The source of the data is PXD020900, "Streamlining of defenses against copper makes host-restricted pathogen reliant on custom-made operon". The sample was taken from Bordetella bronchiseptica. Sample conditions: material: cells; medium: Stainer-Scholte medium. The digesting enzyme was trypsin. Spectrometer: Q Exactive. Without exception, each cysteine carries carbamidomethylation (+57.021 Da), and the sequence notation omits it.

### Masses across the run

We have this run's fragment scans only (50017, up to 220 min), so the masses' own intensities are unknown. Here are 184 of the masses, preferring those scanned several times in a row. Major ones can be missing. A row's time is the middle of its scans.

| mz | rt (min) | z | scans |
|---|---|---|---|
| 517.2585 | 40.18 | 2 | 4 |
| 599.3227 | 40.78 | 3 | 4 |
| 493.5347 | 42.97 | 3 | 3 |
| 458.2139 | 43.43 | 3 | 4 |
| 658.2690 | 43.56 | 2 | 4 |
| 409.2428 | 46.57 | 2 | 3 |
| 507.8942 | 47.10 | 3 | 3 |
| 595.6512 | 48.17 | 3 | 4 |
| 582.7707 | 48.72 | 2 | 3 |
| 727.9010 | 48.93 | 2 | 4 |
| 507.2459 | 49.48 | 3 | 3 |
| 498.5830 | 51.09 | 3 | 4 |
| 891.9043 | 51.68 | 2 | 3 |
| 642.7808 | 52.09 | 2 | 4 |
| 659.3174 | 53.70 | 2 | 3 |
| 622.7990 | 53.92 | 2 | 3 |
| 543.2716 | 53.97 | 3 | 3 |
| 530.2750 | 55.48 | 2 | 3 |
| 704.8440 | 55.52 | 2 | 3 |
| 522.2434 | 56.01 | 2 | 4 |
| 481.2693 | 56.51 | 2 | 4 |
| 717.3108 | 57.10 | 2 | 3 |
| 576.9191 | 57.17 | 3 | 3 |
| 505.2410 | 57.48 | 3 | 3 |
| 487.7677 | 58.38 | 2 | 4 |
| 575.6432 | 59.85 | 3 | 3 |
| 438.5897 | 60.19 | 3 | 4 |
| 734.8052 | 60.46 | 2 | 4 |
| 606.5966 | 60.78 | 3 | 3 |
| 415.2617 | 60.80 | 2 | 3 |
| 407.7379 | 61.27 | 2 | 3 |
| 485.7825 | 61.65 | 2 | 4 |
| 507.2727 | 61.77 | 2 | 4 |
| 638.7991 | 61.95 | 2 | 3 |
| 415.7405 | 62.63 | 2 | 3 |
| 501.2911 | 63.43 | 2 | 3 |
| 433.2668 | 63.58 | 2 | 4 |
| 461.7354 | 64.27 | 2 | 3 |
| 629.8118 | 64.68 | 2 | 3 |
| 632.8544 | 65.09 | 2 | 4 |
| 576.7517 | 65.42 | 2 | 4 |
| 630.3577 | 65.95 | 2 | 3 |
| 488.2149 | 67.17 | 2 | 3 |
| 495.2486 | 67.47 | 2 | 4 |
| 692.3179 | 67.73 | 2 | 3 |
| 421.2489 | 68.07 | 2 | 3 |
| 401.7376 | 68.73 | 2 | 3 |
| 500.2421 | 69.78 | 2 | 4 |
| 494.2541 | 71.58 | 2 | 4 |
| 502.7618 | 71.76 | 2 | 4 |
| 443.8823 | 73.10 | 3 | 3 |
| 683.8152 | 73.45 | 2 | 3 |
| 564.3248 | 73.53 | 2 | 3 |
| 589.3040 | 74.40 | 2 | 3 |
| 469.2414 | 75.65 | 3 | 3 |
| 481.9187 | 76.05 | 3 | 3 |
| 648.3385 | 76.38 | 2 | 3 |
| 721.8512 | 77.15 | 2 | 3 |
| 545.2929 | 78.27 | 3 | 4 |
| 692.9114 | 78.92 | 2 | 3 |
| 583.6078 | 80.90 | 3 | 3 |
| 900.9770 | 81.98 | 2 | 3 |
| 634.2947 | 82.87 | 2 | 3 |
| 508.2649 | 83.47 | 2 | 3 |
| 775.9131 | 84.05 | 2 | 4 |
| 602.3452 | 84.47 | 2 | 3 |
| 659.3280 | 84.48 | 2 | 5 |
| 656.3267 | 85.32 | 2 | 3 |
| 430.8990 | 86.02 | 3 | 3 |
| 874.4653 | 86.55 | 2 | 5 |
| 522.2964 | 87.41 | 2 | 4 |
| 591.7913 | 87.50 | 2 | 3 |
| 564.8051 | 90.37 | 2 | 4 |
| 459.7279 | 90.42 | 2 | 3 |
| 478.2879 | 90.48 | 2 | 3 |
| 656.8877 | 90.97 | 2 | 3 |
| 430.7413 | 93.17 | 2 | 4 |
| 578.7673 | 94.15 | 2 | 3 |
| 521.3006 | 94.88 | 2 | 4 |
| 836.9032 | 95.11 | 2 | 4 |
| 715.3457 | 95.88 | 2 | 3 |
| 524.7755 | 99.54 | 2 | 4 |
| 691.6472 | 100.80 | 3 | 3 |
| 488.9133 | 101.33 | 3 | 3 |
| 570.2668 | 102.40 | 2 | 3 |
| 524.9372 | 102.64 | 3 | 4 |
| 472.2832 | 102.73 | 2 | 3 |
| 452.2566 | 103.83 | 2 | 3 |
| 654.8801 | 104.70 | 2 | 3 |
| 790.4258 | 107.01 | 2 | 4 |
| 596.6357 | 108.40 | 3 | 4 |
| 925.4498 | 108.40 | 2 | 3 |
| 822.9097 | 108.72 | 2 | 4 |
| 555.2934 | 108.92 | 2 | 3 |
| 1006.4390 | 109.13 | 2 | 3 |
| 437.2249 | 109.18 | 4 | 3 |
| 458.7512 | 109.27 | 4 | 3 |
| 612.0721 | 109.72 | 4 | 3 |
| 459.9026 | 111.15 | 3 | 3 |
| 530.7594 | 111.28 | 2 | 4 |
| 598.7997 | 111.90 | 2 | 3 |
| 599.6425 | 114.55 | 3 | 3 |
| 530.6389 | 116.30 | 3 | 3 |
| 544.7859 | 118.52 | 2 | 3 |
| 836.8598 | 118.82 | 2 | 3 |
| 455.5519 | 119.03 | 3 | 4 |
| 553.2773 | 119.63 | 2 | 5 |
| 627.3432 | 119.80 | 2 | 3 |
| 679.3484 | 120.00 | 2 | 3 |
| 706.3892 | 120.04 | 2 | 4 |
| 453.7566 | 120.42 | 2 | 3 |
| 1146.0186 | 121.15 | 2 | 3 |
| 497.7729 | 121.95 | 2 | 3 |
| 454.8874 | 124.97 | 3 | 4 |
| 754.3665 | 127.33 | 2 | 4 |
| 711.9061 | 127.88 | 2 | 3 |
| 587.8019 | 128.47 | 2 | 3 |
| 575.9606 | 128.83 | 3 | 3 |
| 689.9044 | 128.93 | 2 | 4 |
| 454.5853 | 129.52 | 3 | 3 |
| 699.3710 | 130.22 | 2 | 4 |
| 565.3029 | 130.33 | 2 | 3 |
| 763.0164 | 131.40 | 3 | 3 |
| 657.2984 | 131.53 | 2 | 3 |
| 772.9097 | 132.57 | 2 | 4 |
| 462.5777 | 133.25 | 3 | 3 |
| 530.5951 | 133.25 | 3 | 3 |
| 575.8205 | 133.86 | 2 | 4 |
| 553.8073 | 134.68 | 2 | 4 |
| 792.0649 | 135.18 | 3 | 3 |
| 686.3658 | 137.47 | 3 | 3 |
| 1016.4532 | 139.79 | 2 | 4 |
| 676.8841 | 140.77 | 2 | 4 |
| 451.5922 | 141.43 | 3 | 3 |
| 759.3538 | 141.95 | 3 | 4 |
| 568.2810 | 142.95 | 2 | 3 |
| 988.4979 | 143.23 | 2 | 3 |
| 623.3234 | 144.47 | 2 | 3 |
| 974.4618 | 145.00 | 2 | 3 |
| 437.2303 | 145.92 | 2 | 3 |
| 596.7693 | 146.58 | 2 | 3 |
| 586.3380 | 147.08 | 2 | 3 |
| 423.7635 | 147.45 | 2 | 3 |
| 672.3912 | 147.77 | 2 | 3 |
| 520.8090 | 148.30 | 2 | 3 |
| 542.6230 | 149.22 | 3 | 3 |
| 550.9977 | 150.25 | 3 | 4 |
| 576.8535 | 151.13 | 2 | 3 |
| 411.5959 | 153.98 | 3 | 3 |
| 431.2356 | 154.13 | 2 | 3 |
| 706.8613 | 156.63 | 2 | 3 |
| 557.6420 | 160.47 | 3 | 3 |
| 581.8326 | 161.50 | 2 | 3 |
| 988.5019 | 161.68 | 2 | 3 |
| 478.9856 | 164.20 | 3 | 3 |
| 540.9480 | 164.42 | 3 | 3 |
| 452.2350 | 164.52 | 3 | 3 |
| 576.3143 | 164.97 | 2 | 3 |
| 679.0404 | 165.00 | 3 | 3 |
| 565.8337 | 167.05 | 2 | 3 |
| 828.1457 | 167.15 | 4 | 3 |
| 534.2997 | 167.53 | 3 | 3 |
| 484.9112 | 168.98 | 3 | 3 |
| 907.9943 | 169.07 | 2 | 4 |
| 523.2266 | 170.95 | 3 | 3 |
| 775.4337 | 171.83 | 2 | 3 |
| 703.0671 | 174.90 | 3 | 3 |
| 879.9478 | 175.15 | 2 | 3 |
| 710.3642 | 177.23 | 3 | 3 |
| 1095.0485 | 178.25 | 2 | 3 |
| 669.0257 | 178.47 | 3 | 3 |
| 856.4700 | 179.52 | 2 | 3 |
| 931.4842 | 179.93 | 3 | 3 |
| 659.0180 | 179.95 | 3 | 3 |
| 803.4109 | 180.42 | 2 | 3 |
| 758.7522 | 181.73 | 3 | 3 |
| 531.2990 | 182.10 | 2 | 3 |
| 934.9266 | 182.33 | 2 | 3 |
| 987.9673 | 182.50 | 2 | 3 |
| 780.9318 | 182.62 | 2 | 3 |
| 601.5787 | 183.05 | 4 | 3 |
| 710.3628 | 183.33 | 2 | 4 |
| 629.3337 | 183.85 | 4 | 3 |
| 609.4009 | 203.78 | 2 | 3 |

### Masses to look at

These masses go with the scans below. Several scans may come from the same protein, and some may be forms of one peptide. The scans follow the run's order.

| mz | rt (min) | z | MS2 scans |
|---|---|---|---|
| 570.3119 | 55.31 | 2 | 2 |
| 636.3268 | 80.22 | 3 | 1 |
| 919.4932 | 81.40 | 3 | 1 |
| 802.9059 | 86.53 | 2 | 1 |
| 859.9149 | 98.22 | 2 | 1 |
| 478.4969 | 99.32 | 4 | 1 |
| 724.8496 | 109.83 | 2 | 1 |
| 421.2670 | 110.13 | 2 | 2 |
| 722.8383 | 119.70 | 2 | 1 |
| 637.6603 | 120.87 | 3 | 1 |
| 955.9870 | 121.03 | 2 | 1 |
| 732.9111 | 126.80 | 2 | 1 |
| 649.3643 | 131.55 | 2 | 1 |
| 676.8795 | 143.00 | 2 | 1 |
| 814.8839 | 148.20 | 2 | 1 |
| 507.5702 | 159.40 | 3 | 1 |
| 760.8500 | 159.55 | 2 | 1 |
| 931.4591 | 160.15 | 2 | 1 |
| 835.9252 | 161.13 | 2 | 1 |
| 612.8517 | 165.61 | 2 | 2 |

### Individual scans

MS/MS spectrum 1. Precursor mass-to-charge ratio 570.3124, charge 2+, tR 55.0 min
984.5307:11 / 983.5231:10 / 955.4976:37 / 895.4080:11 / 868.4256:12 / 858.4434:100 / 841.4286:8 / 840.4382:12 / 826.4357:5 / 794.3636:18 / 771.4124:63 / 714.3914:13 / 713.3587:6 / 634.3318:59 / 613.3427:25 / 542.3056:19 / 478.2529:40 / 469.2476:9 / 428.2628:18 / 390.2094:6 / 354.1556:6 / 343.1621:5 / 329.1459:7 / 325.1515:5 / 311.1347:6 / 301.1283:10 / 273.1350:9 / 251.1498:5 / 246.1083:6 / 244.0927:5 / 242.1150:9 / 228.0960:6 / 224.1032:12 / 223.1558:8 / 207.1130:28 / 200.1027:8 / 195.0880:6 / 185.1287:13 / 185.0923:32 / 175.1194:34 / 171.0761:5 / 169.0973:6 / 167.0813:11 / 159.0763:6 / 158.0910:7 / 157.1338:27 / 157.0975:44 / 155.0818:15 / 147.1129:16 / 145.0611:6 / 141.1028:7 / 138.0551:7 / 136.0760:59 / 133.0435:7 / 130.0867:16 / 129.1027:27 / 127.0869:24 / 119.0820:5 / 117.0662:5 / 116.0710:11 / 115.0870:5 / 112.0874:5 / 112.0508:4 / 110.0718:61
Ranking: {"LAPSGTANGPVR": 0.99}
From: Pyruvate ferredoxin/flavodoxin oxidoreductase (BB4375, A0A0H3LQS4)
Marked peaks:
* 112.0874 = R-NH3 immonium
* 157.1338 = a(2)
* 158.0910 = y(1)-NH3
* 175.1194 = y(1)
* 185.1287 = b(2)
* 224.1032 = internal-PSG-H2O
* 242.1150 = internal-PSG
* 246.1083 = internal-SGT
* 343.1621 = internal-PSGT
* 428.2628 = y(4)
* 469.2476 = y(10)-H2O++
* 478.2529 = y(10)++
* 542.3056 = y(5)
* 613.3427 = y(6)
* 714.3914 = y(7)
* 771.4124 = y(8)
* 840.4382 = y(9)-H2O
* 858.4434 = y(9)
* 955.4976 = y(10)

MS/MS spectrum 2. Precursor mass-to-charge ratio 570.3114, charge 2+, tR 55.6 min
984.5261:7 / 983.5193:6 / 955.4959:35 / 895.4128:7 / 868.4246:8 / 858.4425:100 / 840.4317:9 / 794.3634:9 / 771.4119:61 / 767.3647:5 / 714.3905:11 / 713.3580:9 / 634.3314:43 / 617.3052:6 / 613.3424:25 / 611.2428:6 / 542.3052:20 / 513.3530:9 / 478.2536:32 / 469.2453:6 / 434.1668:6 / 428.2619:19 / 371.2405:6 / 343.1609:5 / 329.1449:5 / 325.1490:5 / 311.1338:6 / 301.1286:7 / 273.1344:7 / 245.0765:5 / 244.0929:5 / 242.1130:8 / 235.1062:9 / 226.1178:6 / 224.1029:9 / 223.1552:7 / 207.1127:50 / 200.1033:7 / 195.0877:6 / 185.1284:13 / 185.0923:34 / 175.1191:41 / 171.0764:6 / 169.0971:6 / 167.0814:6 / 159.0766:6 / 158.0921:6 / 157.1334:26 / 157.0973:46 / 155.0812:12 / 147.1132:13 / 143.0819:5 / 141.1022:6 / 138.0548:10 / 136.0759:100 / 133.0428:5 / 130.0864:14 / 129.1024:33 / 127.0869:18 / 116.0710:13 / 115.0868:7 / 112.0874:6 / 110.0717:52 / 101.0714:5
The same precursor as scan 1. The peaks in common include scan 1's y(4), y(5), y(6), y(7), y(8), y(9), y(10) and y(10)++.
Ranking: {"LAPSGTANGPVR": 0.99}
From: Pyruvate ferredoxin/flavodoxin oxidoreductase (BB4375, A0A0H3LQS4)
Marked peaks:
* 112.0874 = R-NH3 immonium
* 157.1334 = a(2)
* 158.0921 = y(1)-NH3
* 175.1191 = y(1)
* 185.1284 = b(2)
* 224.1029 = internal-PSG-H2O
* 242.1130 = internal-PSG
* 343.1609 = internal-PSGT
* 371.2405 = y(3)
* 428.2619 = y(4)
* 469.2453 = y(10)-H2O++
* 478.2536 = y(10)++
* 542.3052 = y(5)
* 613.3424 = y(6)
* 714.3905 = y(7)
* 771.4119 = y(8)
* 840.4317 = y(9)-H2O
* 858.4425 = y(9)
* 955.4959 = y(10)

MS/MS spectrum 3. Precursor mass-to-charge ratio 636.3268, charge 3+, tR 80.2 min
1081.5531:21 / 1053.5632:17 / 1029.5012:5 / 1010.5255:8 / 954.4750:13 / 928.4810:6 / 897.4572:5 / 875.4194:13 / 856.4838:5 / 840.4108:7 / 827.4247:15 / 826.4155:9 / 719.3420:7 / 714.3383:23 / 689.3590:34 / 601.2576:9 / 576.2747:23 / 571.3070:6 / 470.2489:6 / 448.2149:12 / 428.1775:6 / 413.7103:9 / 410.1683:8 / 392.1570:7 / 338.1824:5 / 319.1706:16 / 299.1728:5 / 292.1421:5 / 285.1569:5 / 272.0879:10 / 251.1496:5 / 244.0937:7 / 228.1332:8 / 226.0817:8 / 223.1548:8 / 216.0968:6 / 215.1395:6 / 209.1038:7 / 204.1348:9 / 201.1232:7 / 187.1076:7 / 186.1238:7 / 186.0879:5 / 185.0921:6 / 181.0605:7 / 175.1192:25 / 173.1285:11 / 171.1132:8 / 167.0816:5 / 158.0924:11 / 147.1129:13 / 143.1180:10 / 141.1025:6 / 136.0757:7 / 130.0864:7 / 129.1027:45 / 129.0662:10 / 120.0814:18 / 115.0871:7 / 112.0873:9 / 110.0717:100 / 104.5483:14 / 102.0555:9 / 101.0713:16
Ranking: {"AGGGARPCLLGAHLQESGR": 0.99}
From: biotin--[biotin carboxyl-carrier protein] ligase (L490_5018, A0ABR4REX4)
Marked peaks:
* 101.0713 = a(2)
* 102.0555 = E immonium
* 110.0717 = H immonium
* 112.0873 = R-NH3 immonium
* 129.0662 = b(2)
* 143.1180 = internal-LG-CO
* 158.0924 = a(3)
* 171.1132 = internal-LG
* 175.1192 = y(1)
* 186.0879 = b(3)
* 209.1038 = internal-AH
* 216.0968 = y(4)-NH3++
* 223.1548 = internal-HL-CO
* 251.1496 = internal-HL
* 319.1706 = y(3)
* 413.7103 = y(7)++
* 448.2149 = y(4)
* 470.2489 = b(6)
* 576.2747 = y(5)
* 689.3590 = y(6)
* 826.4155 = y(7)
* 840.4108 = b(9)
* 897.4572 = y(8)
* 954.4750 = y(9)
* 1010.5255 = b(11)
* 1053.5632 = a(12)
* 1081.5531 = b(12)

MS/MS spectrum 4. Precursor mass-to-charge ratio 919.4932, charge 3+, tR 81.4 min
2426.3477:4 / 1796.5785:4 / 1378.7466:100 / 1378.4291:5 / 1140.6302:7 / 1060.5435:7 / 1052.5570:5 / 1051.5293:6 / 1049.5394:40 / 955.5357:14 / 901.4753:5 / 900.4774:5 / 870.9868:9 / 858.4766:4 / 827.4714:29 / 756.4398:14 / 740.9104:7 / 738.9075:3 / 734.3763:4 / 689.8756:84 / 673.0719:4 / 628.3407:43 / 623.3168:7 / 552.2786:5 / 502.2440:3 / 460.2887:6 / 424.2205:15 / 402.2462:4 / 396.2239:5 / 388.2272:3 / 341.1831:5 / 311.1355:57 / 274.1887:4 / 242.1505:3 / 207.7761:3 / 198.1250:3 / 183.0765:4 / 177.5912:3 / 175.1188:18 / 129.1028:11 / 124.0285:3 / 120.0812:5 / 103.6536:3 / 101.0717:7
Ranking: no confident match

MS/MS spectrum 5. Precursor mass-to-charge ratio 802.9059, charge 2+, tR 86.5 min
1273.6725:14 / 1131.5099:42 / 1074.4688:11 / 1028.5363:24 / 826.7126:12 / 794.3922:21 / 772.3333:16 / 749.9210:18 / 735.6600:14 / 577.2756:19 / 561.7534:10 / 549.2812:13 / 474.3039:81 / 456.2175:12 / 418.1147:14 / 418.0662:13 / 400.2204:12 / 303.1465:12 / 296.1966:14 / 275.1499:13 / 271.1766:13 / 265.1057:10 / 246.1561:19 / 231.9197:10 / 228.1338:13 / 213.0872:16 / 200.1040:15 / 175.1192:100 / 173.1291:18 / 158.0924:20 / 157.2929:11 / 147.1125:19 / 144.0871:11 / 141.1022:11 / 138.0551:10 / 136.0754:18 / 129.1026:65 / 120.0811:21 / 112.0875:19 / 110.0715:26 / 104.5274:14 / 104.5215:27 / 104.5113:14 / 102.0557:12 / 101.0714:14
Ranking: {"RYQEPTGSPDVSLR": 0.60}
From: Pyruvate ferredoxin/flavodoxin oxidoreductase (BB4375, A0A0H3LQS4), if the peptide is right
Marked peaks:
* 101.0714 = Q immonium
* 102.0557 = E immonium
* 112.0875 = R-NH3 immonium
* 136.0754 = Y immonium
* 158.0924 = y(1)-NH3
* 175.1192 = y(1)
* 271.1766 = y(2)-NH3
* 303.1465 = b(2)-NH3
* 474.3039 = y(4)
* 549.2812 = a(4)
* 577.2756 = b(4)
* 794.3922 = precursor-NH3++
* 1028.5363 = y(10)
* 1131.5099 = b(10)

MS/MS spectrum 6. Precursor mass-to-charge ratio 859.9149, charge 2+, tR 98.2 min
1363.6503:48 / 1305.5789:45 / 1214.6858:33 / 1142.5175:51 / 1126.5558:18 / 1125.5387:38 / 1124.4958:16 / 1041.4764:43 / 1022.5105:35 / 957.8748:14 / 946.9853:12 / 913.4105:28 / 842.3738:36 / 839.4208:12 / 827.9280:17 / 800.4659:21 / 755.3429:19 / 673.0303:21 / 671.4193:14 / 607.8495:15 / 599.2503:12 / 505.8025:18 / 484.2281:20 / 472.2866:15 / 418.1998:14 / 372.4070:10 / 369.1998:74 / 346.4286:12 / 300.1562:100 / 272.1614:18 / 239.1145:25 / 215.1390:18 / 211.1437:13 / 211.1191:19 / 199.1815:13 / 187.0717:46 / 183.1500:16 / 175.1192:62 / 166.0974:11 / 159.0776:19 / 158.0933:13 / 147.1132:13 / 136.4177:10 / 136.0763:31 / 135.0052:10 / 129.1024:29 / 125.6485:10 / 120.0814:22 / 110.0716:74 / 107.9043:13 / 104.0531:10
Ranking: {"GEILYTGAASGVDDHGR via the M+1 peak": 0.99}
From: biotin--[biotin carboxyl-carrier protein] ligase (L490_5018, A0ABR4REX4)
Marked peaks:
* 110.0716 = H immonium
* 136.0763 = Y immonium
* 158.0933 = y(1)-NH3
* 159.0776 = a(2)
* 175.1192 = y(1)
* 187.0717 = b(2)
* 272.1614 = a(3)
* 300.1562 = b(3)
* 369.1998 = y(3)
* 484.2281 = y(4)
* 599.2503 = y(5)
* 755.3429 = y(7)
* 842.3738 = y(8)
* 913.4105 = y(9)
* 1041.4764 = y(11)
* 1124.4958 = y(12)-H2O
* 1142.5175 = y(12)
* 1305.5789 = y(13)

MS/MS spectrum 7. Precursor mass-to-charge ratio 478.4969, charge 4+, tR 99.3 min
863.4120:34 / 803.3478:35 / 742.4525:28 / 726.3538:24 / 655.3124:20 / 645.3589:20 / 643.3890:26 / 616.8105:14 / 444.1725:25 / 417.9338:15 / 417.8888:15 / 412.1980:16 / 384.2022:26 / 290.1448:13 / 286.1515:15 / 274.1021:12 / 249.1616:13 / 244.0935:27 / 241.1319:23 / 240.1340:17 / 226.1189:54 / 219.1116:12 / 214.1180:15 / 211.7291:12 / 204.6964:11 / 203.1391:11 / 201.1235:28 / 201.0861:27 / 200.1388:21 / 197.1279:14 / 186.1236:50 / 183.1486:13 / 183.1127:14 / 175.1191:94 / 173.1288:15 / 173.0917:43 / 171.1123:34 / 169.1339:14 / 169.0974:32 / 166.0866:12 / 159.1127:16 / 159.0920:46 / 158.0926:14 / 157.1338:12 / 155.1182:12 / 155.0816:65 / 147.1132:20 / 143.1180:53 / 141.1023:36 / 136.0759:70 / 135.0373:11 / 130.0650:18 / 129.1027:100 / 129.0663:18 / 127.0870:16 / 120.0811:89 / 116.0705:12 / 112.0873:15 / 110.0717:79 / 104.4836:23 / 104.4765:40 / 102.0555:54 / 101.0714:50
Ranking: {"VAPGAWPAAVQHAHEVDR": 0.90}
From: DNA polymerase III subunit delta (holA, A0ABR4R9C9)
Marked peaks:
* 101.0714 = Q immonium
* 102.0555 = E immonium
* 110.0717 = H immonium
* 112.0873 = R-NH3 immonium
* 143.1180 = a(2)
* 158.0926 = y(1)-NH3
* 159.0920 = W immonium
* 171.1123 = b(2)
* 175.1191 = y(1)
* 219.1116 = y(5)+++
* 226.1189 = internal-APG
* 240.1340 = internal-PAA
* 290.1448 = y(2)
* 412.1980 = internal-PGAW
* 616.8105 = y(11)++
* 655.3124 = y(5)
* 726.3538 = y(6)
* 863.4120 = y(7)

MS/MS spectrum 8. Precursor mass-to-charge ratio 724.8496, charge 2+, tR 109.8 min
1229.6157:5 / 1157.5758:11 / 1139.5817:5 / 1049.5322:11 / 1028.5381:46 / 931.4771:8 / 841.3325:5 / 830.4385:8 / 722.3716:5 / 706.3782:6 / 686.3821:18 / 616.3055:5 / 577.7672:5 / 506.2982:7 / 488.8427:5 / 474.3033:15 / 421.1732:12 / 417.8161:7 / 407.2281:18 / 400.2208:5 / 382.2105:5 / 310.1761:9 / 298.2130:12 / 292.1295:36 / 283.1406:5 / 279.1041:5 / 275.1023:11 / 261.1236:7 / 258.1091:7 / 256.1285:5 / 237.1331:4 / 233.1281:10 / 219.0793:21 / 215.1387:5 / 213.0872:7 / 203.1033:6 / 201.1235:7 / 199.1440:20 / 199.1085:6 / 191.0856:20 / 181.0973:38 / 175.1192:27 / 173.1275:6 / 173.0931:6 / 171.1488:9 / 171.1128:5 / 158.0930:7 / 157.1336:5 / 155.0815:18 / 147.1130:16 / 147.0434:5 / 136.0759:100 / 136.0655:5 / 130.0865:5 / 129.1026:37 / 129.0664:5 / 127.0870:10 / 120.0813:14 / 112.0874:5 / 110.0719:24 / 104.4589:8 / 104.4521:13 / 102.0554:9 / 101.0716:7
Ranking: {"YQEPTGSPDVSLR": 0.90}
From: Pyruvate ferredoxin/flavodoxin oxidoreductase (BB4375, A0A0H3LQS4)
Marked peaks:
* 101.0716 = Q immonium
* 102.0554 = E immonium
* 112.0874 = R-NH3 immonium
* 136.0759 = Y immonium
* 158.0930 = y(1)-NH3
* 175.1192 = y(1)
* 256.1285 = internal-PTG
* 275.1023 = b(2)-NH3
* 292.1295 = b(2)
* 421.1732 = b(3)
* 474.3033 = y(4)
* 686.3821 = y(6)
* 830.4385 = y(8)
* 931.4771 = y(9)
* 1028.5381 = y(10)
* 1157.5758 = y(11)

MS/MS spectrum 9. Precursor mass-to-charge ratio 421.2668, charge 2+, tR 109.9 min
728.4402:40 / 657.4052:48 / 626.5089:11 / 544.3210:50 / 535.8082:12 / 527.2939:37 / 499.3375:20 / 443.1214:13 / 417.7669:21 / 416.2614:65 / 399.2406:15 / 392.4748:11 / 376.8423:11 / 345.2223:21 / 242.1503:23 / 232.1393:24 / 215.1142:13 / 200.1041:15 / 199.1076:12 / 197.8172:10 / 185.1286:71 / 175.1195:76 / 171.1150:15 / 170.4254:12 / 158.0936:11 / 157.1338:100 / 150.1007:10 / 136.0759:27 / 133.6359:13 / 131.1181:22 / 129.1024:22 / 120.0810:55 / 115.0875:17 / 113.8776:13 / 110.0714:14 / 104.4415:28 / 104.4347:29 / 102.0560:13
Ranking: {"LALQALGR": 0.99}
From: DNA polymerase III subunit delta (holA, A0ABR4R9C9)
Marked peaks:
* 157.1338 = a(2)
* 158.0936 = y(1)-NH3
* 175.1195 = y(1)
* 185.1286 = b(2)
* 200.1041 = internal-QA
* 215.1142 = y(2)-NH3
* 232.1393 = y(2)
* 242.1503 = internal-LQ
* 345.2223 = y(3)
* 416.2614 = y(4)
* 527.2939 = y(5)-NH3
* 544.3210 = y(5)
* 657.4052 = y(6)
* 728.4402 = y(7)

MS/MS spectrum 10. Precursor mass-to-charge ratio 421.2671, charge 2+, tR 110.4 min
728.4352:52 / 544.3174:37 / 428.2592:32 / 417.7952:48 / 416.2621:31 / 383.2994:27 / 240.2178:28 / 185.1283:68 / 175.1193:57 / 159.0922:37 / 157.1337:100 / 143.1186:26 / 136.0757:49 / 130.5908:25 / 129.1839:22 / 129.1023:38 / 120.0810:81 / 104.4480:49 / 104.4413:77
Same precursor as scan 9. Recurring here: that scan's b(2), y(1), y(4), y(5) and y(7).
Ranking: {"LALQALGR": 0.99}
From: DNA polymerase III subunit delta (holA, A0ABR4R9C9)
Marked peaks:
* 157.1337 = a(2)
* 175.1193 = y(1)
* 185.1283 = b(2)
* 416.2621 = y(4)
* 544.3174 = y(5)
* 728.4352 = y(7)

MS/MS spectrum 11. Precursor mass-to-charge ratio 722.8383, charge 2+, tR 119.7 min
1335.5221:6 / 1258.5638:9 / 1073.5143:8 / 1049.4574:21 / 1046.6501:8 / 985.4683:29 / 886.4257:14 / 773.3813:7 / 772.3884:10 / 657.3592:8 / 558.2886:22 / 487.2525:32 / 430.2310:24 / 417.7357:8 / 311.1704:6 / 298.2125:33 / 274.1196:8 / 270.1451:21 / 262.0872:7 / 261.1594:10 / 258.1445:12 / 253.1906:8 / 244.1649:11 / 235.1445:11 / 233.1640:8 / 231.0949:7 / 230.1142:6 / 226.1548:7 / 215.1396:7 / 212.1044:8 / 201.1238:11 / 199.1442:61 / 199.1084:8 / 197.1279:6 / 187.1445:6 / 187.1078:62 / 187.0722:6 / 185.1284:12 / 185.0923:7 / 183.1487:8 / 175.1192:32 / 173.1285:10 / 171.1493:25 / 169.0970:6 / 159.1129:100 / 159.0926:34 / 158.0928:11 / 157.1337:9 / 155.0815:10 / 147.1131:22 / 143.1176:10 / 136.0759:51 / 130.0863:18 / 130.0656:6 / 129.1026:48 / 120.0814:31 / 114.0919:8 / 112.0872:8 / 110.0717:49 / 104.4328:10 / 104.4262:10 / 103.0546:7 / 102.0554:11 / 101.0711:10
Ranking: {"SVADWNDVAGPGEK": 0.99}
From: biotin--[biotin carboxyl-carrier protein] ligase (L490_5018, A0ABR4REX4)
Marked peaks:
* 102.0554 = E immonium
* 129.1026 = y(1)-H2O
* 130.0863 = y(1)-NH3
* 147.1131 = y(1)
* 159.0926 = W immonium
* 159.1129 = a(2)
* 169.0970 = b(2)-H2O
* 187.1078 = b(2)
* 212.1044 = internal-GPG
* 258.1445 = b(3)
* 430.2310 = y(4)
* 487.2525 = y(5)
* 558.2886 = y(6)
* 657.3592 = y(7)
* 772.3884 = y(8)
* 886.4257 = y(9)
* 1258.5638 = y(12)

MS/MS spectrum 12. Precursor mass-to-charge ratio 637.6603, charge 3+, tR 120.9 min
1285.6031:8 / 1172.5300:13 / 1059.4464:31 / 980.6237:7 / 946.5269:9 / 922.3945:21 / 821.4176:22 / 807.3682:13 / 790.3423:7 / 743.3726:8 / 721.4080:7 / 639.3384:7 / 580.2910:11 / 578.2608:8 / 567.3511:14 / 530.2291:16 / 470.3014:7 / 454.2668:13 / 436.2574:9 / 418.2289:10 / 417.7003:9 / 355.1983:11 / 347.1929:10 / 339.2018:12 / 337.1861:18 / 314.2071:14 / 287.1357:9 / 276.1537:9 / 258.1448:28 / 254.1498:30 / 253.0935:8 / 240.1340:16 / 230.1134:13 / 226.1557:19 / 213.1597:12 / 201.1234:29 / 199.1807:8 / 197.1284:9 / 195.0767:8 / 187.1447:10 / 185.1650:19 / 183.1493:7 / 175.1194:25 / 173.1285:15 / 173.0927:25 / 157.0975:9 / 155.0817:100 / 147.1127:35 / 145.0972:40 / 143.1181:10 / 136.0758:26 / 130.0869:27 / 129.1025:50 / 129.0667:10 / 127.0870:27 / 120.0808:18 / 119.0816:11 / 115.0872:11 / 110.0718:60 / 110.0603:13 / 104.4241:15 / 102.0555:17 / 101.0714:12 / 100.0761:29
Ranking: {"ATPGVTVLIHDQTCAAEK": 0.99}
From: Pyruvate ferredoxin/flavodoxin oxidoreductase (BB4375, A0A0H3LQS4)
Marked peaks:
* 101.0714 = Q immonium
* 102.0555 = E immonium
* 110.0718 = H immonium
* 129.1025 = y(1)-H2O
* 130.0869 = y(1)-NH3
* 145.0972 = a(2)
* 147.1127 = y(1)
* 155.0817 = b(2)-H2O
* 157.0975 = internal-GV
* 173.0927 = b(2)
* 173.1285 = internal-VT-CO
* 185.1650 = internal-VL-CO
* 201.1234 = internal-VT
* 213.1597 = internal-VL
* 230.1134 = internal-QT
* 253.0935 = internal-HD
* 254.1498 = internal-PGV
* 258.1448 = y(2)-H2O
* 276.1537 = y(2)
* 314.2071 = internal-TVL
* 347.1929 = y(3)
* 355.1983 = internal-TPGV
* 418.2289 = y(4)
* 454.2668 = internal-PGVTV
* 530.2291 = y(9)++
* 567.3511 = internal-PGVTVL
* 578.2608 = y(5)
* 743.3726 = y(13)++
* 790.3423 = y(7)-NH3
* 807.3682 = y(7)
* 821.4176 = y(15)++
* 922.3945 = y(8)
* 1059.4464 = y(9)
* 1172.5300 = y(10)

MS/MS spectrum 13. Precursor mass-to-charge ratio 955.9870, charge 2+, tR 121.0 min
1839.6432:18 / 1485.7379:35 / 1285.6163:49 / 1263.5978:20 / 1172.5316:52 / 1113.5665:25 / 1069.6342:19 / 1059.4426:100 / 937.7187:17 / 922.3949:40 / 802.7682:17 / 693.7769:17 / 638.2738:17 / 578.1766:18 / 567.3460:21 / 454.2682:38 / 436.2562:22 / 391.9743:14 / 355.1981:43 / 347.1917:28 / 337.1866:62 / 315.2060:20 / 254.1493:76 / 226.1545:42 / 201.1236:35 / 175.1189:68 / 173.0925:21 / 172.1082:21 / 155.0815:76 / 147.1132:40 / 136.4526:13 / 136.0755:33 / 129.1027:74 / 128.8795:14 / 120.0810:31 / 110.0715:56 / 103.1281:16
The same neutral mass as scan 12, at another charge and at about the same time. The peaks in common include that scan's b(2), y(1), y(3), y(8), y(9) and y(10).
Ranking: {"ATPGVTVLIHDQTCAAEK": 0.90}
From: Pyruvate ferredoxin/flavodoxin oxidoreductase (BB4375, A0A0H3LQS4)
Marked peaks:
* 110.0715 = H immonium
* 129.1027 = y(1)-H2O
* 147.1132 = y(1)
* 155.0815 = b(2)-H2O
* 173.0925 = b(2)
* 254.1493 = internal-PGV
* 347.1917 = y(3)
* 355.1981 = internal-TPGV
* 454.2682 = internal-PGVTV
* 567.3460 = internal-PGVTVL
* 922.3949 = y(8)
* 1059.4426 = y(9)
* 1172.5316 = y(10)
* 1285.6163 = y(11)
* 1485.7379 = y(13)

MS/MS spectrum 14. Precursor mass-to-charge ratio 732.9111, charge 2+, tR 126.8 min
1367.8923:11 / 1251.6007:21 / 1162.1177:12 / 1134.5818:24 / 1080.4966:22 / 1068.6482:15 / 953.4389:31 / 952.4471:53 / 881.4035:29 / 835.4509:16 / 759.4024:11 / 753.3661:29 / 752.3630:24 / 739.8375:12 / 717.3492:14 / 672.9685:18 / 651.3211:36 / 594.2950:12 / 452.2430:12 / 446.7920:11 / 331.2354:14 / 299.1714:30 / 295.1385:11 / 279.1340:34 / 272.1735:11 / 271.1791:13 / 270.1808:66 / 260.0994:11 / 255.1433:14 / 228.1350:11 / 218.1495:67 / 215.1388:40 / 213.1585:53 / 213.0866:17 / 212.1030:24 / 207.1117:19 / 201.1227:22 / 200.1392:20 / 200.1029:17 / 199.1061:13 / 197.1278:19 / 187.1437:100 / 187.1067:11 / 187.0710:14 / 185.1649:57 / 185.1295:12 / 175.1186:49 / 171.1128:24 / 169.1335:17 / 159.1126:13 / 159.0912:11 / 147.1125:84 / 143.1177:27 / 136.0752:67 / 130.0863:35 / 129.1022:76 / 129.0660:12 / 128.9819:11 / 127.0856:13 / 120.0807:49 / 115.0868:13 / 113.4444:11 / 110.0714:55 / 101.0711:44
Ranking: {"NPDAPLRADALLAK": 0.60}
From: Pyruvate ferredoxin/flavodoxin oxidoreductase (BB4375, A0A0H3LQS4), if the peptide is right
Marked peaks:
* 129.1022 = y(1)-H2O
* 130.0863 = y(1)-NH3
* 147.1125 = y(1)
* 200.1392 = y(2)-H2O
* 201.1227 = y(2)-NH3
* 212.1030 = b(2)
* 218.1495 = y(2)
* 331.2354 = y(3)
* 835.4509 = b(8)
* 1134.5818 = b(11)

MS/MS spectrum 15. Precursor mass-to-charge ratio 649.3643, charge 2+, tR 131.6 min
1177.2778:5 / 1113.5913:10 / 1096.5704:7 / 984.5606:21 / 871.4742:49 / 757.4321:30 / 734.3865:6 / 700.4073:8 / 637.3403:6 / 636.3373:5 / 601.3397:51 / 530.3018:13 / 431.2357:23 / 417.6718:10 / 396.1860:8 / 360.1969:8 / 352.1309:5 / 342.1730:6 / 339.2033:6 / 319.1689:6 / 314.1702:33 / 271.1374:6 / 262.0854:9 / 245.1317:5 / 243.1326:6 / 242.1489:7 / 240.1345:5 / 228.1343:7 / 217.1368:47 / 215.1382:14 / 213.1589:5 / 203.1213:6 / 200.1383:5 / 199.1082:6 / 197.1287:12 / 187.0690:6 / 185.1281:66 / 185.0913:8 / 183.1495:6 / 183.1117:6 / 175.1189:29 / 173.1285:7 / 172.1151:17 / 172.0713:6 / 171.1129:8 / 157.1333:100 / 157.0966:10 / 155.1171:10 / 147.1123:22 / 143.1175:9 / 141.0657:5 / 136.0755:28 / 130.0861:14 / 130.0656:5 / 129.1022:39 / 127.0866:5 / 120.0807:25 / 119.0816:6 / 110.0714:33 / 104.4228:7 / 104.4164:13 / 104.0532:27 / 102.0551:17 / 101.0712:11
Ranking: {"AIELNGVAVAANR": 0.99}
From: Pyruvate ferredoxin/flavodoxin oxidoreductase (BB4375, A0A0H3LQS4)
Marked peaks:
* 102.0551 = E immonium
* 129.1022 = internal-GV-CO
* 143.1175 = internal-VA-CO
* 157.0966 = internal-GV
* 157.1333 = a(2)
* 171.1129 = internal-VA
* 172.0713 = internal-NG
* 175.1189 = y(1)
* 185.1281 = b(2)
* 200.1383 = internal-LN-CO
* 215.1382 = internal-IE-CO
* 228.1343 = internal-LN
* 242.1489 = internal-AVA
* 243.1326 = internal-IE
* 271.1374 = internal-NGV
* 314.1702 = b(3)
* 360.1969 = y(3)
* 431.2357 = y(4)
* 530.3018 = y(5)
* 601.3397 = y(6)
* 700.4073 = y(7)
* 757.4321 = y(8)
* 871.4742 = y(9)
* 984.5606 = y(10)
* 1096.5704 = y(11)-NH3
* 1113.5913 = y(11)

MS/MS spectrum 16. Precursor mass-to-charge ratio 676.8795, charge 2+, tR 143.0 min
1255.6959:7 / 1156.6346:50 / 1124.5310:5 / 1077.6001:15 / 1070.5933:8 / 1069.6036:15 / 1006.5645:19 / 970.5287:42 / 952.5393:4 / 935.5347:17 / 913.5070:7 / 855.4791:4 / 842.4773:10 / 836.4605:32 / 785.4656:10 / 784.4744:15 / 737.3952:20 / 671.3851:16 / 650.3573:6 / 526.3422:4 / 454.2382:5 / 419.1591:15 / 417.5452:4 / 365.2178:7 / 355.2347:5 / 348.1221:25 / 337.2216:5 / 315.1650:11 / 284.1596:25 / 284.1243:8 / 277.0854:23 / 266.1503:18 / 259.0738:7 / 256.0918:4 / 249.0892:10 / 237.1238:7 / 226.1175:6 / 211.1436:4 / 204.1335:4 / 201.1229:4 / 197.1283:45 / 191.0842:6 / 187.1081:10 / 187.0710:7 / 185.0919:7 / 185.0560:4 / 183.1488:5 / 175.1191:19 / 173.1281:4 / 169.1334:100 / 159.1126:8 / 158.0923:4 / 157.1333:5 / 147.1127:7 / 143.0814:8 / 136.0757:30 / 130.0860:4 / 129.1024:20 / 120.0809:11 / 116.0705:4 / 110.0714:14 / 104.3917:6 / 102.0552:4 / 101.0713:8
Ranking: {"PVSVGEISIRPQA": 0.99}
From: biotin--[biotin carboxyl-carrier protein] ligase (L490_5018, A0ABR4REX4)
Marked peaks:
* 101.0713 = Q immonium
* 102.0552 = E immonium
* 159.1126 = internal-VS-CO
* 169.1334 = a(2)
* 173.1281 = internal-IS-CO
* 187.0710 = internal-GE
* 187.1081 = internal-VS
* 197.1283 = b(2)
* 201.1229 = internal-IS
* 226.1175 = internal-PQ
* 266.1503 = b(3)-H2O
* 284.1596 = b(3)
* 315.1650 = y(3)
* 365.2178 = b(4)-H2O
* 454.2382 = y(4)-NH3
* 671.3851 = y(6)
* 784.4744 = y(7)
* 913.5070 = y(8)
* 970.5287 = y(9)
* 1069.6036 = y(10)
* 1156.6346 = y(11)
* 1255.6959 = y(12)

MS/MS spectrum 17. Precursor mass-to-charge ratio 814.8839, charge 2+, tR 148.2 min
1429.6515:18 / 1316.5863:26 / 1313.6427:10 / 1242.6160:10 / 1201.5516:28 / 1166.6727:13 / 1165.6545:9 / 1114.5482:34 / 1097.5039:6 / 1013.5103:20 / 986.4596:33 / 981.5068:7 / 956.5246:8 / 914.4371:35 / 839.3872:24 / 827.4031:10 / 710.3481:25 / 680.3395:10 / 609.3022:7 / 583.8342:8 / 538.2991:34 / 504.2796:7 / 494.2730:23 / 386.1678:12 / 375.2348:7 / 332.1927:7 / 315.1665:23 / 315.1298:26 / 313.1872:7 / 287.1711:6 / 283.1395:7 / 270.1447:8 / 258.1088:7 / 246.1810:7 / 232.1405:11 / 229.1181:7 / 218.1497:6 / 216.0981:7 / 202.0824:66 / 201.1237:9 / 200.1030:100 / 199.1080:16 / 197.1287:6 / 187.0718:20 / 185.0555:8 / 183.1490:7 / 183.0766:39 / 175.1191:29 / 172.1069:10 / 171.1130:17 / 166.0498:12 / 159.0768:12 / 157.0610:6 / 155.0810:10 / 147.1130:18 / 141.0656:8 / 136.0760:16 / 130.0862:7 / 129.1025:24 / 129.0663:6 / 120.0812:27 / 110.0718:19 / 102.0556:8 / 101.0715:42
Ranking: {"AQLDSQFEGDYSLR": 0.99}
From: Pyruvate ferredoxin/flavodoxin oxidoreductase (BB4375, A0A0H3LQS4)
Marked peaks:
* 101.0715 = Q immonium
* 102.0556 = E immonium
* 120.0812 = F immonium
* 136.0760 = Y immonium
* 172.1069 = a(2)
* 175.1191 = y(1)
* 183.0766 = b(2)-NH3
* 200.1030 = b(2)
* 313.1872 = b(3)
* 375.2348 = y(3)
* 538.2991 = y(4)
* 710.3481 = y(6)
* 839.3872 = y(7)
* 986.4596 = y(8)
* 1201.5516 = y(10)
* 1316.5863 = y(11)
* 1429.6515 = y(12)

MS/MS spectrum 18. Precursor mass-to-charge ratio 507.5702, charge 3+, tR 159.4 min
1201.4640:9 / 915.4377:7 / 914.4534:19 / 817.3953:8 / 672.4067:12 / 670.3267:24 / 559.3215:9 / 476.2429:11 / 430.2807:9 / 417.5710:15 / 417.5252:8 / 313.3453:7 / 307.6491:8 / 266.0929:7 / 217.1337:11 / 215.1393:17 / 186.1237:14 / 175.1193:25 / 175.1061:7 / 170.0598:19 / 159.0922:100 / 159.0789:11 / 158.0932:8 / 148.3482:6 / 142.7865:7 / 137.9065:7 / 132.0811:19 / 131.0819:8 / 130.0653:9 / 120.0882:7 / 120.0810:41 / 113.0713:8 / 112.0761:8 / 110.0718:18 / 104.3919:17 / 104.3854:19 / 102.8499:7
Ranking: {"GTWFDPFGHTAER": 0.99}
From: Pyruvate ferredoxin/flavodoxin oxidoreductase (BB4375, A0A0H3LQS4)
Marked peaks:
* 110.0718 = H immonium
* 120.0810 = F immonium
* 131.0819 = a(2)
* 158.0932 = y(1)-NH3
* 159.0789 = b(2)
* 159.0922 = W immonium
* 175.1193 = y(1)
* 476.2429 = y(4)
* 670.3267 = y(6)
* 817.3953 = y(7)
* 914.4534 = y(8)

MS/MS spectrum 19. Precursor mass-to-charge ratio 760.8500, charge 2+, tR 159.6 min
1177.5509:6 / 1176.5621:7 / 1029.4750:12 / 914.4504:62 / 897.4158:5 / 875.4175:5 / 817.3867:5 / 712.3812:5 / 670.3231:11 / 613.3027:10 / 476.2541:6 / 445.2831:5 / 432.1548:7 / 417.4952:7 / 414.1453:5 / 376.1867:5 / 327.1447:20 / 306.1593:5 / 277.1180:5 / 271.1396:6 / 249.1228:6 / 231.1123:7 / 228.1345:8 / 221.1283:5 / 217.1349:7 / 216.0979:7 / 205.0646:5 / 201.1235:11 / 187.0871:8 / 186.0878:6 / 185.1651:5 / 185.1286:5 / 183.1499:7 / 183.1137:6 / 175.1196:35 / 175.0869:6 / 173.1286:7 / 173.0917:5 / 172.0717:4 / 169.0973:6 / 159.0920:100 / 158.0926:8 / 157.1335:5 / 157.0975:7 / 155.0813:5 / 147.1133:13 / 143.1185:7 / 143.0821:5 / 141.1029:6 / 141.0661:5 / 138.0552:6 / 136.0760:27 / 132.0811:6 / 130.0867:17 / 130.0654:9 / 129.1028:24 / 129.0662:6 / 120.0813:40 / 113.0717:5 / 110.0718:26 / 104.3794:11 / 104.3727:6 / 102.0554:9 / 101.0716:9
Same neutral mass as scan 18, in a different charge state and at about the same time. Shared peaks include scan 18's y(1), y(4), y(6), y(7) and y(8).
Ranking: {"GTWFDPFGHTAER": 0.99}
From: Pyruvate ferredoxin/flavodoxin oxidoreductase (BB4375, A0A0H3LQS4)
Marked peaks:
* 102.0554 = E immonium
* 110.0718 = H immonium
* 120.0813 = F immonium
* 141.0661 = b(2)-H2O
* 155.0813 = internal-TA-H2O
* 158.0926 = y(1)-NH3
* 159.0920 = W immonium
* 173.0917 = internal-TA
* 175.1196 = y(1)
* 327.1447 = b(3)-H2O
* 476.2541 = y(4)
* 613.3027 = y(5)
* 670.3231 = y(6)
* 817.3867 = y(7)
* 897.4158 = y(8)-NH3
* 914.4504 = y(8)
* 1029.4750 = y(9)
* 1176.5621 = y(10)

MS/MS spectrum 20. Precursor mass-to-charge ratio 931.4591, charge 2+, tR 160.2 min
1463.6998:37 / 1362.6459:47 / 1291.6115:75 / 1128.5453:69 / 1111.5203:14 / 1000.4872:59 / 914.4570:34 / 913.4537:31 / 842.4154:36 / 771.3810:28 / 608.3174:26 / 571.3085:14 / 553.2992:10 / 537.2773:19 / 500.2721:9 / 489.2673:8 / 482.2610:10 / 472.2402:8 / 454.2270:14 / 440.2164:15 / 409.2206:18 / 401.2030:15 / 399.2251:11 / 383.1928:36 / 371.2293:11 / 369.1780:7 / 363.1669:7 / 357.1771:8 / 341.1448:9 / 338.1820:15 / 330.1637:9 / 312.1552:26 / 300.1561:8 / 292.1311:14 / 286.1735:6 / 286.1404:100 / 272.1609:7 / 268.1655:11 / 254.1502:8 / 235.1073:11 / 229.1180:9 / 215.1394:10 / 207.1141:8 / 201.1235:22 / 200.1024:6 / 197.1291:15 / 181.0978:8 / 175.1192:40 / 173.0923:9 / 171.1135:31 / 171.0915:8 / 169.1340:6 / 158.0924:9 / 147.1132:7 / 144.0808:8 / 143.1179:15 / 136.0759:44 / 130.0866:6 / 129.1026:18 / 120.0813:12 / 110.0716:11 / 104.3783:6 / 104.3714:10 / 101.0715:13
Ranking: {"VADLTAYQSAAYAQAYR": 0.99}
From: Pyruvate ferredoxin/flavodoxin oxidoreductase (BB4375, A0A0H3LQS4)
Marked peaks:
* 101.0715 = Q immonium
* 136.0759 = Y immonium
* 143.1179 = a(2)
* 158.0924 = y(1)-NH3
* 171.1135 = b(2)
* 173.0923 = internal-TA
* 175.1192 = y(1)
* 197.1291 = internal-LT-H2O
* 200.1024 = internal-AQ
* 201.1235 = internal-DL-CO
* 207.1141 = internal-AY-CO
* 215.1394 = internal-LT
* 229.1180 = internal-DL
* 235.1073 = internal-AY
* 286.1404 = b(3)
* 292.1311 = internal-YQ
* 300.1561 = internal-ADL
* 312.1552 = internal-DLT-H2O
* 330.1637 = internal-DLT
* 338.1820 = y(2)
* 363.1669 = internal-AYQ
* 371.2293 = a(4)
* 399.2251 = b(4)
* 401.2030 = internal-ADLT
* 409.2206 = y(3)
* 482.2610 = b(5)-H2O
* 500.2721 = b(5)
* 537.2773 = y(4)
* 553.2992 = b(6)-H2O
* 571.3085 = b(6)
* 608.3174 = y(5)
* 771.3810 = y(6)
* 842.4154 = y(7)
* 913.4537 = y(8)
* 914.4570 = y(8) isotope
* 1000.4872 = y(9)
* 1111.5203 = y(10)-NH3
* 1128.5453 = y(10)
* 1291.6115 = y(11)
* 1362.6459 = y(12)
* 1463.6998 = y(13)

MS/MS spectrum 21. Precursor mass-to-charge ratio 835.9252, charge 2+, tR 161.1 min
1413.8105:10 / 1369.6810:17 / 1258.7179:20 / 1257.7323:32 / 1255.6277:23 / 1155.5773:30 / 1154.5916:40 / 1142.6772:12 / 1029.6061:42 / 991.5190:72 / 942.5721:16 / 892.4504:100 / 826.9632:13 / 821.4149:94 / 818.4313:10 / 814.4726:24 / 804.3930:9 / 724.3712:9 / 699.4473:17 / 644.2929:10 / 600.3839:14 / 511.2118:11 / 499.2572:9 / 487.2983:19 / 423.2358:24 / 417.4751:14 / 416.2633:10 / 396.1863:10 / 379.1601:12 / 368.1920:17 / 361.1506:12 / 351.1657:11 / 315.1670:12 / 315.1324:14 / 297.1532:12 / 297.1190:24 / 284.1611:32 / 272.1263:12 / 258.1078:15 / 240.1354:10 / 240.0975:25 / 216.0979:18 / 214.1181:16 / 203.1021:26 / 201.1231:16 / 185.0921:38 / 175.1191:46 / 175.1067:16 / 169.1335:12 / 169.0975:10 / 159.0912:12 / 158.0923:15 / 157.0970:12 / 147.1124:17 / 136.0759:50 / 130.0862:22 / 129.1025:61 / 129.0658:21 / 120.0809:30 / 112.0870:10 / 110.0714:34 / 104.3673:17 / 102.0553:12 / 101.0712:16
Ranking: {"TTVNTYVAPVSDFTR": 0.99}
From: Pyruvate ferredoxin/flavodoxin oxidoreductase (BB4375, A0A0H3LQS4)
Marked peaks:
* 112.0870 = R-NH3 immonium
* 120.0809 = F immonium
* 136.0759 = Y immonium
* 158.0923 = y(1)-NH3
* 169.0975 = internal-AP
* 175.1067 = a(2)
* 175.1191 = y(1)
* 185.0921 = b(2)-H2O
* 201.1231 = internal-TV
* 203.1021 = b(2)
* 214.1181 = internal-VN
* 216.0979 = internal-NT
* 284.1611 = b(3)-H2O
* 297.1532 = internal-TVN-H2O
* 315.1670 = internal-TVN
* 361.1506 = internal-NTY-H2O
* 379.1601 = internal-NTY
* 423.2358 = y(3)
* 499.2572 = b(5)-H2O
* 724.3712 = y(6)
* 804.3930 = y(7)-NH3
* 821.4149 = y(7)
* 892.4504 = y(8)
* 991.5190 = y(9)
* 1154.5916 = y(10)
* 1255.6277 = y(11)
* 1369.6810 = y(12)
Likely also present: EQGVDLSKDVLALQR [z=2] - b(2) 258.1078, b(3) 315.1324, y(3) 416.2633, y(4) 487.2983, y(5) 600.3839, y(6) 699.4473, y(7) 814.4726, y(8) 942.5721, y(9) 1029.6061, y(13) 1413.8105

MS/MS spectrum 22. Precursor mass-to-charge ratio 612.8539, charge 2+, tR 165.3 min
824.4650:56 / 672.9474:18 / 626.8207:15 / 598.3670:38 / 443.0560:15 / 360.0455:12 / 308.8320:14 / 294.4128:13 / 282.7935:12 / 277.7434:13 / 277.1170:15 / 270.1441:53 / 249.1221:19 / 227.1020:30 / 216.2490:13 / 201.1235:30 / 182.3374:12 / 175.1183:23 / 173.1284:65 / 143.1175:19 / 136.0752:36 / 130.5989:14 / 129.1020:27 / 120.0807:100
Ranking: {"SLSLPEPAALAR": 0.90}
From: biotin--[biotin carboxyl-carrier protein] ligase (L490_5018, A0ABR4REX4)
Marked peaks:
* 173.1284 = a(2)
* 175.1183 = y(1)
* 201.1235 = b(2)
* 270.1441 = b(3)-H2O
* 598.3670 = y(6)
* 824.4650 = y(8)

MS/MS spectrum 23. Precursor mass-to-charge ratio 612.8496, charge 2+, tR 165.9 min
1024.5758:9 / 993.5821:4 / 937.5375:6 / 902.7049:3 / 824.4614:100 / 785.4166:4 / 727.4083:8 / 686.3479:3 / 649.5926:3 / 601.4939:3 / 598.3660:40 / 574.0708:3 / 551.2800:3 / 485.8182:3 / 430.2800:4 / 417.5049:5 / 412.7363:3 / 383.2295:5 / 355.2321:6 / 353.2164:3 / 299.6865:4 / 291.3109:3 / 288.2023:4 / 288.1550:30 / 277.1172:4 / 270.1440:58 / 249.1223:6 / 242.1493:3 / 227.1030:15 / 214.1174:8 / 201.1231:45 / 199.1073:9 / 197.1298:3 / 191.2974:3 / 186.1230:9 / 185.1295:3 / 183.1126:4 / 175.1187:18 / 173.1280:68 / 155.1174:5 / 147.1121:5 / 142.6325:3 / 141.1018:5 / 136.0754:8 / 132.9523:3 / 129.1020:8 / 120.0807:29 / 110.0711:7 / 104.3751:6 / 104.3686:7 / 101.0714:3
Same precursor as scan 22. Recurring here: that scan's b(2), y(1), y(6) and y(8).
Ranking: {"SLSLPEPAALAR": 0.99}
From: biotin--[biotin carboxyl-carrier protein] ligase (L490_5018, A0ABR4REX4)
Marked peaks:
* 173.1280 = a(2)
* 175.1187 = y(1)
* 183.1126 = b(2)-H2O
* 185.1295 = internal-AL
* 199.1073 = internal-PE-CO
* 201.1231 = b(2)
* 227.1030 = internal-PE
* 270.1440 = b(3)-H2O
* 288.1550 = b(3)
* 299.6865 = y(6)++
* 353.2164 = internal-PAAL
* 383.2295 = b(4)-H2O
* 412.7363 = y(8)++
* 430.2800 = y(4)
* 598.3660 = y(6)
* 727.4083 = y(7)
* 824.4614 = y(8)
* 937.5375 = y(9)
* 1024.5758 = y(10)

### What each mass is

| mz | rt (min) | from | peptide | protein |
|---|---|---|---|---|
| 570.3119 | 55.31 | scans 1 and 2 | LAPSGTANGPVR | Pyruvate ferredoxin/flavodoxin oxidoreductase (A0A0H3LQS4) |
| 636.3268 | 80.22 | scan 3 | AGGGARPCLLGAHLQESGR | biotin--[biotin carboxyl-carrier protein] ligase (A0ABR4REX4) |
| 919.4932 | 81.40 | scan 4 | unknown | - |
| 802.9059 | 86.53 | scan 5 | RYQEPTGSPDVSLR (uncertain) | Pyruvate ferredoxin/flavodoxin oxidoreductase (A0A0H3LQS4), if the peptide is right |
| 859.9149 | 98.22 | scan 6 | GEILYTGAASGVDDHGR via the M+1 peak | biotin--[biotin carboxyl-carrier protein] ligase (A0ABR4REX4) |
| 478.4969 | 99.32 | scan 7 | VAPGAWPAAVQHAHEVDR | holA |
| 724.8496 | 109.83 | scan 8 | YQEPTGSPDVSLR | Pyruvate ferredoxin/flavodoxin oxidoreductase (A0A0H3LQS4) |
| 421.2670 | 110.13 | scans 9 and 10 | LALQALGR | holA |
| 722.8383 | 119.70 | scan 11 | SVADWNDVAGPGEK | biotin--[biotin carboxyl-carrier protein] ligase (A0ABR4REX4) |
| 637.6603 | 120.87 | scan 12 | ATPGVTVLIHDQTCAAEK | Pyruvate ferredoxin/flavodoxin oxidoreductase (A0A0H3LQS4) |
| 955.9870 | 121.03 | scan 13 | ATPGVTVLIHDQTCAAEK | Pyruvate ferredoxin/flavodoxin oxidoreductase (A0A0H3LQS4) |
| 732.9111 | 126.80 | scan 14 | NPDAPLRADALLAK (uncertain) | Pyruvate ferredoxin/flavodoxin oxidoreductase (A0A0H3LQS4), if the peptide is right |
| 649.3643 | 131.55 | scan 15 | AIELNGVAVAANR | Pyruvate ferredoxin/flavodoxin oxidoreductase (A0A0H3LQS4) |
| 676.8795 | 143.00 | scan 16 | PVSVGEISIRPQA | biotin--[biotin carboxyl-carrier protein] ligase (A0ABR4REX4) |
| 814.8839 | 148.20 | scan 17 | AQLDSQFEGDYSLR | Pyruvate ferredoxin/flavodoxin oxidoreductase (A0A0H3LQS4) |
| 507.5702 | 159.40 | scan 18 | GTWFDPFGHTAER | Pyruvate ferredoxin/flavodoxin oxidoreductase (A0A0H3LQS4) |
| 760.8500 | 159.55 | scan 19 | GTWFDPFGHTAER | Pyruvate ferredoxin/flavodoxin oxidoreductase (A0A0H3LQS4) |
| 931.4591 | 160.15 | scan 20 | VADLTAYQSAAYAQAYR | Pyruvate ferredoxin/flavodoxin oxidoreductase (A0A0H3LQS4) |
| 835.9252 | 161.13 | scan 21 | TTVNTYVAPVSDFTR | Pyruvate ferredoxin/flavodoxin oxidoreductase (A0A0H3LQS4) |
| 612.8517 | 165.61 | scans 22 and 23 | SLSLPEPAALAR | biotin--[biotin carboxyl-carrier protein] ligase (A0ABR4REX4) |

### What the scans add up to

- Scans 1, 2, 8, 12, 13, 15, 17, 18, 19, 20 and 21: 8 peptides of Pyruvate ferredoxin/flavodoxin oxidoreductase (BB4375, A0A0H3LQS4). These scans cover residues 596-613, 774-785, 818-832, 898-910, 953-969, 1022-1035, 1077-1089 and 1153-1165 of its 1168 residues. Scans 5 and 14 may belong here too.
- Scans 3, 6, 11, 16, 22 and 23: 5 peptides of biotin--[biotin carboxyl-carrier protein] ligase (L490_5018, A0ABR4REX4). These scans cover residues 7-18, 49-67, 176-189, 241-257 and 268-280 of its 280 residues.
- Scans 7, 9 and 10: 2 peptides of DNA polymerase III subunit delta (holA, A0ABR4R9C9). These scans cover residues 294-319 of its 351 residues.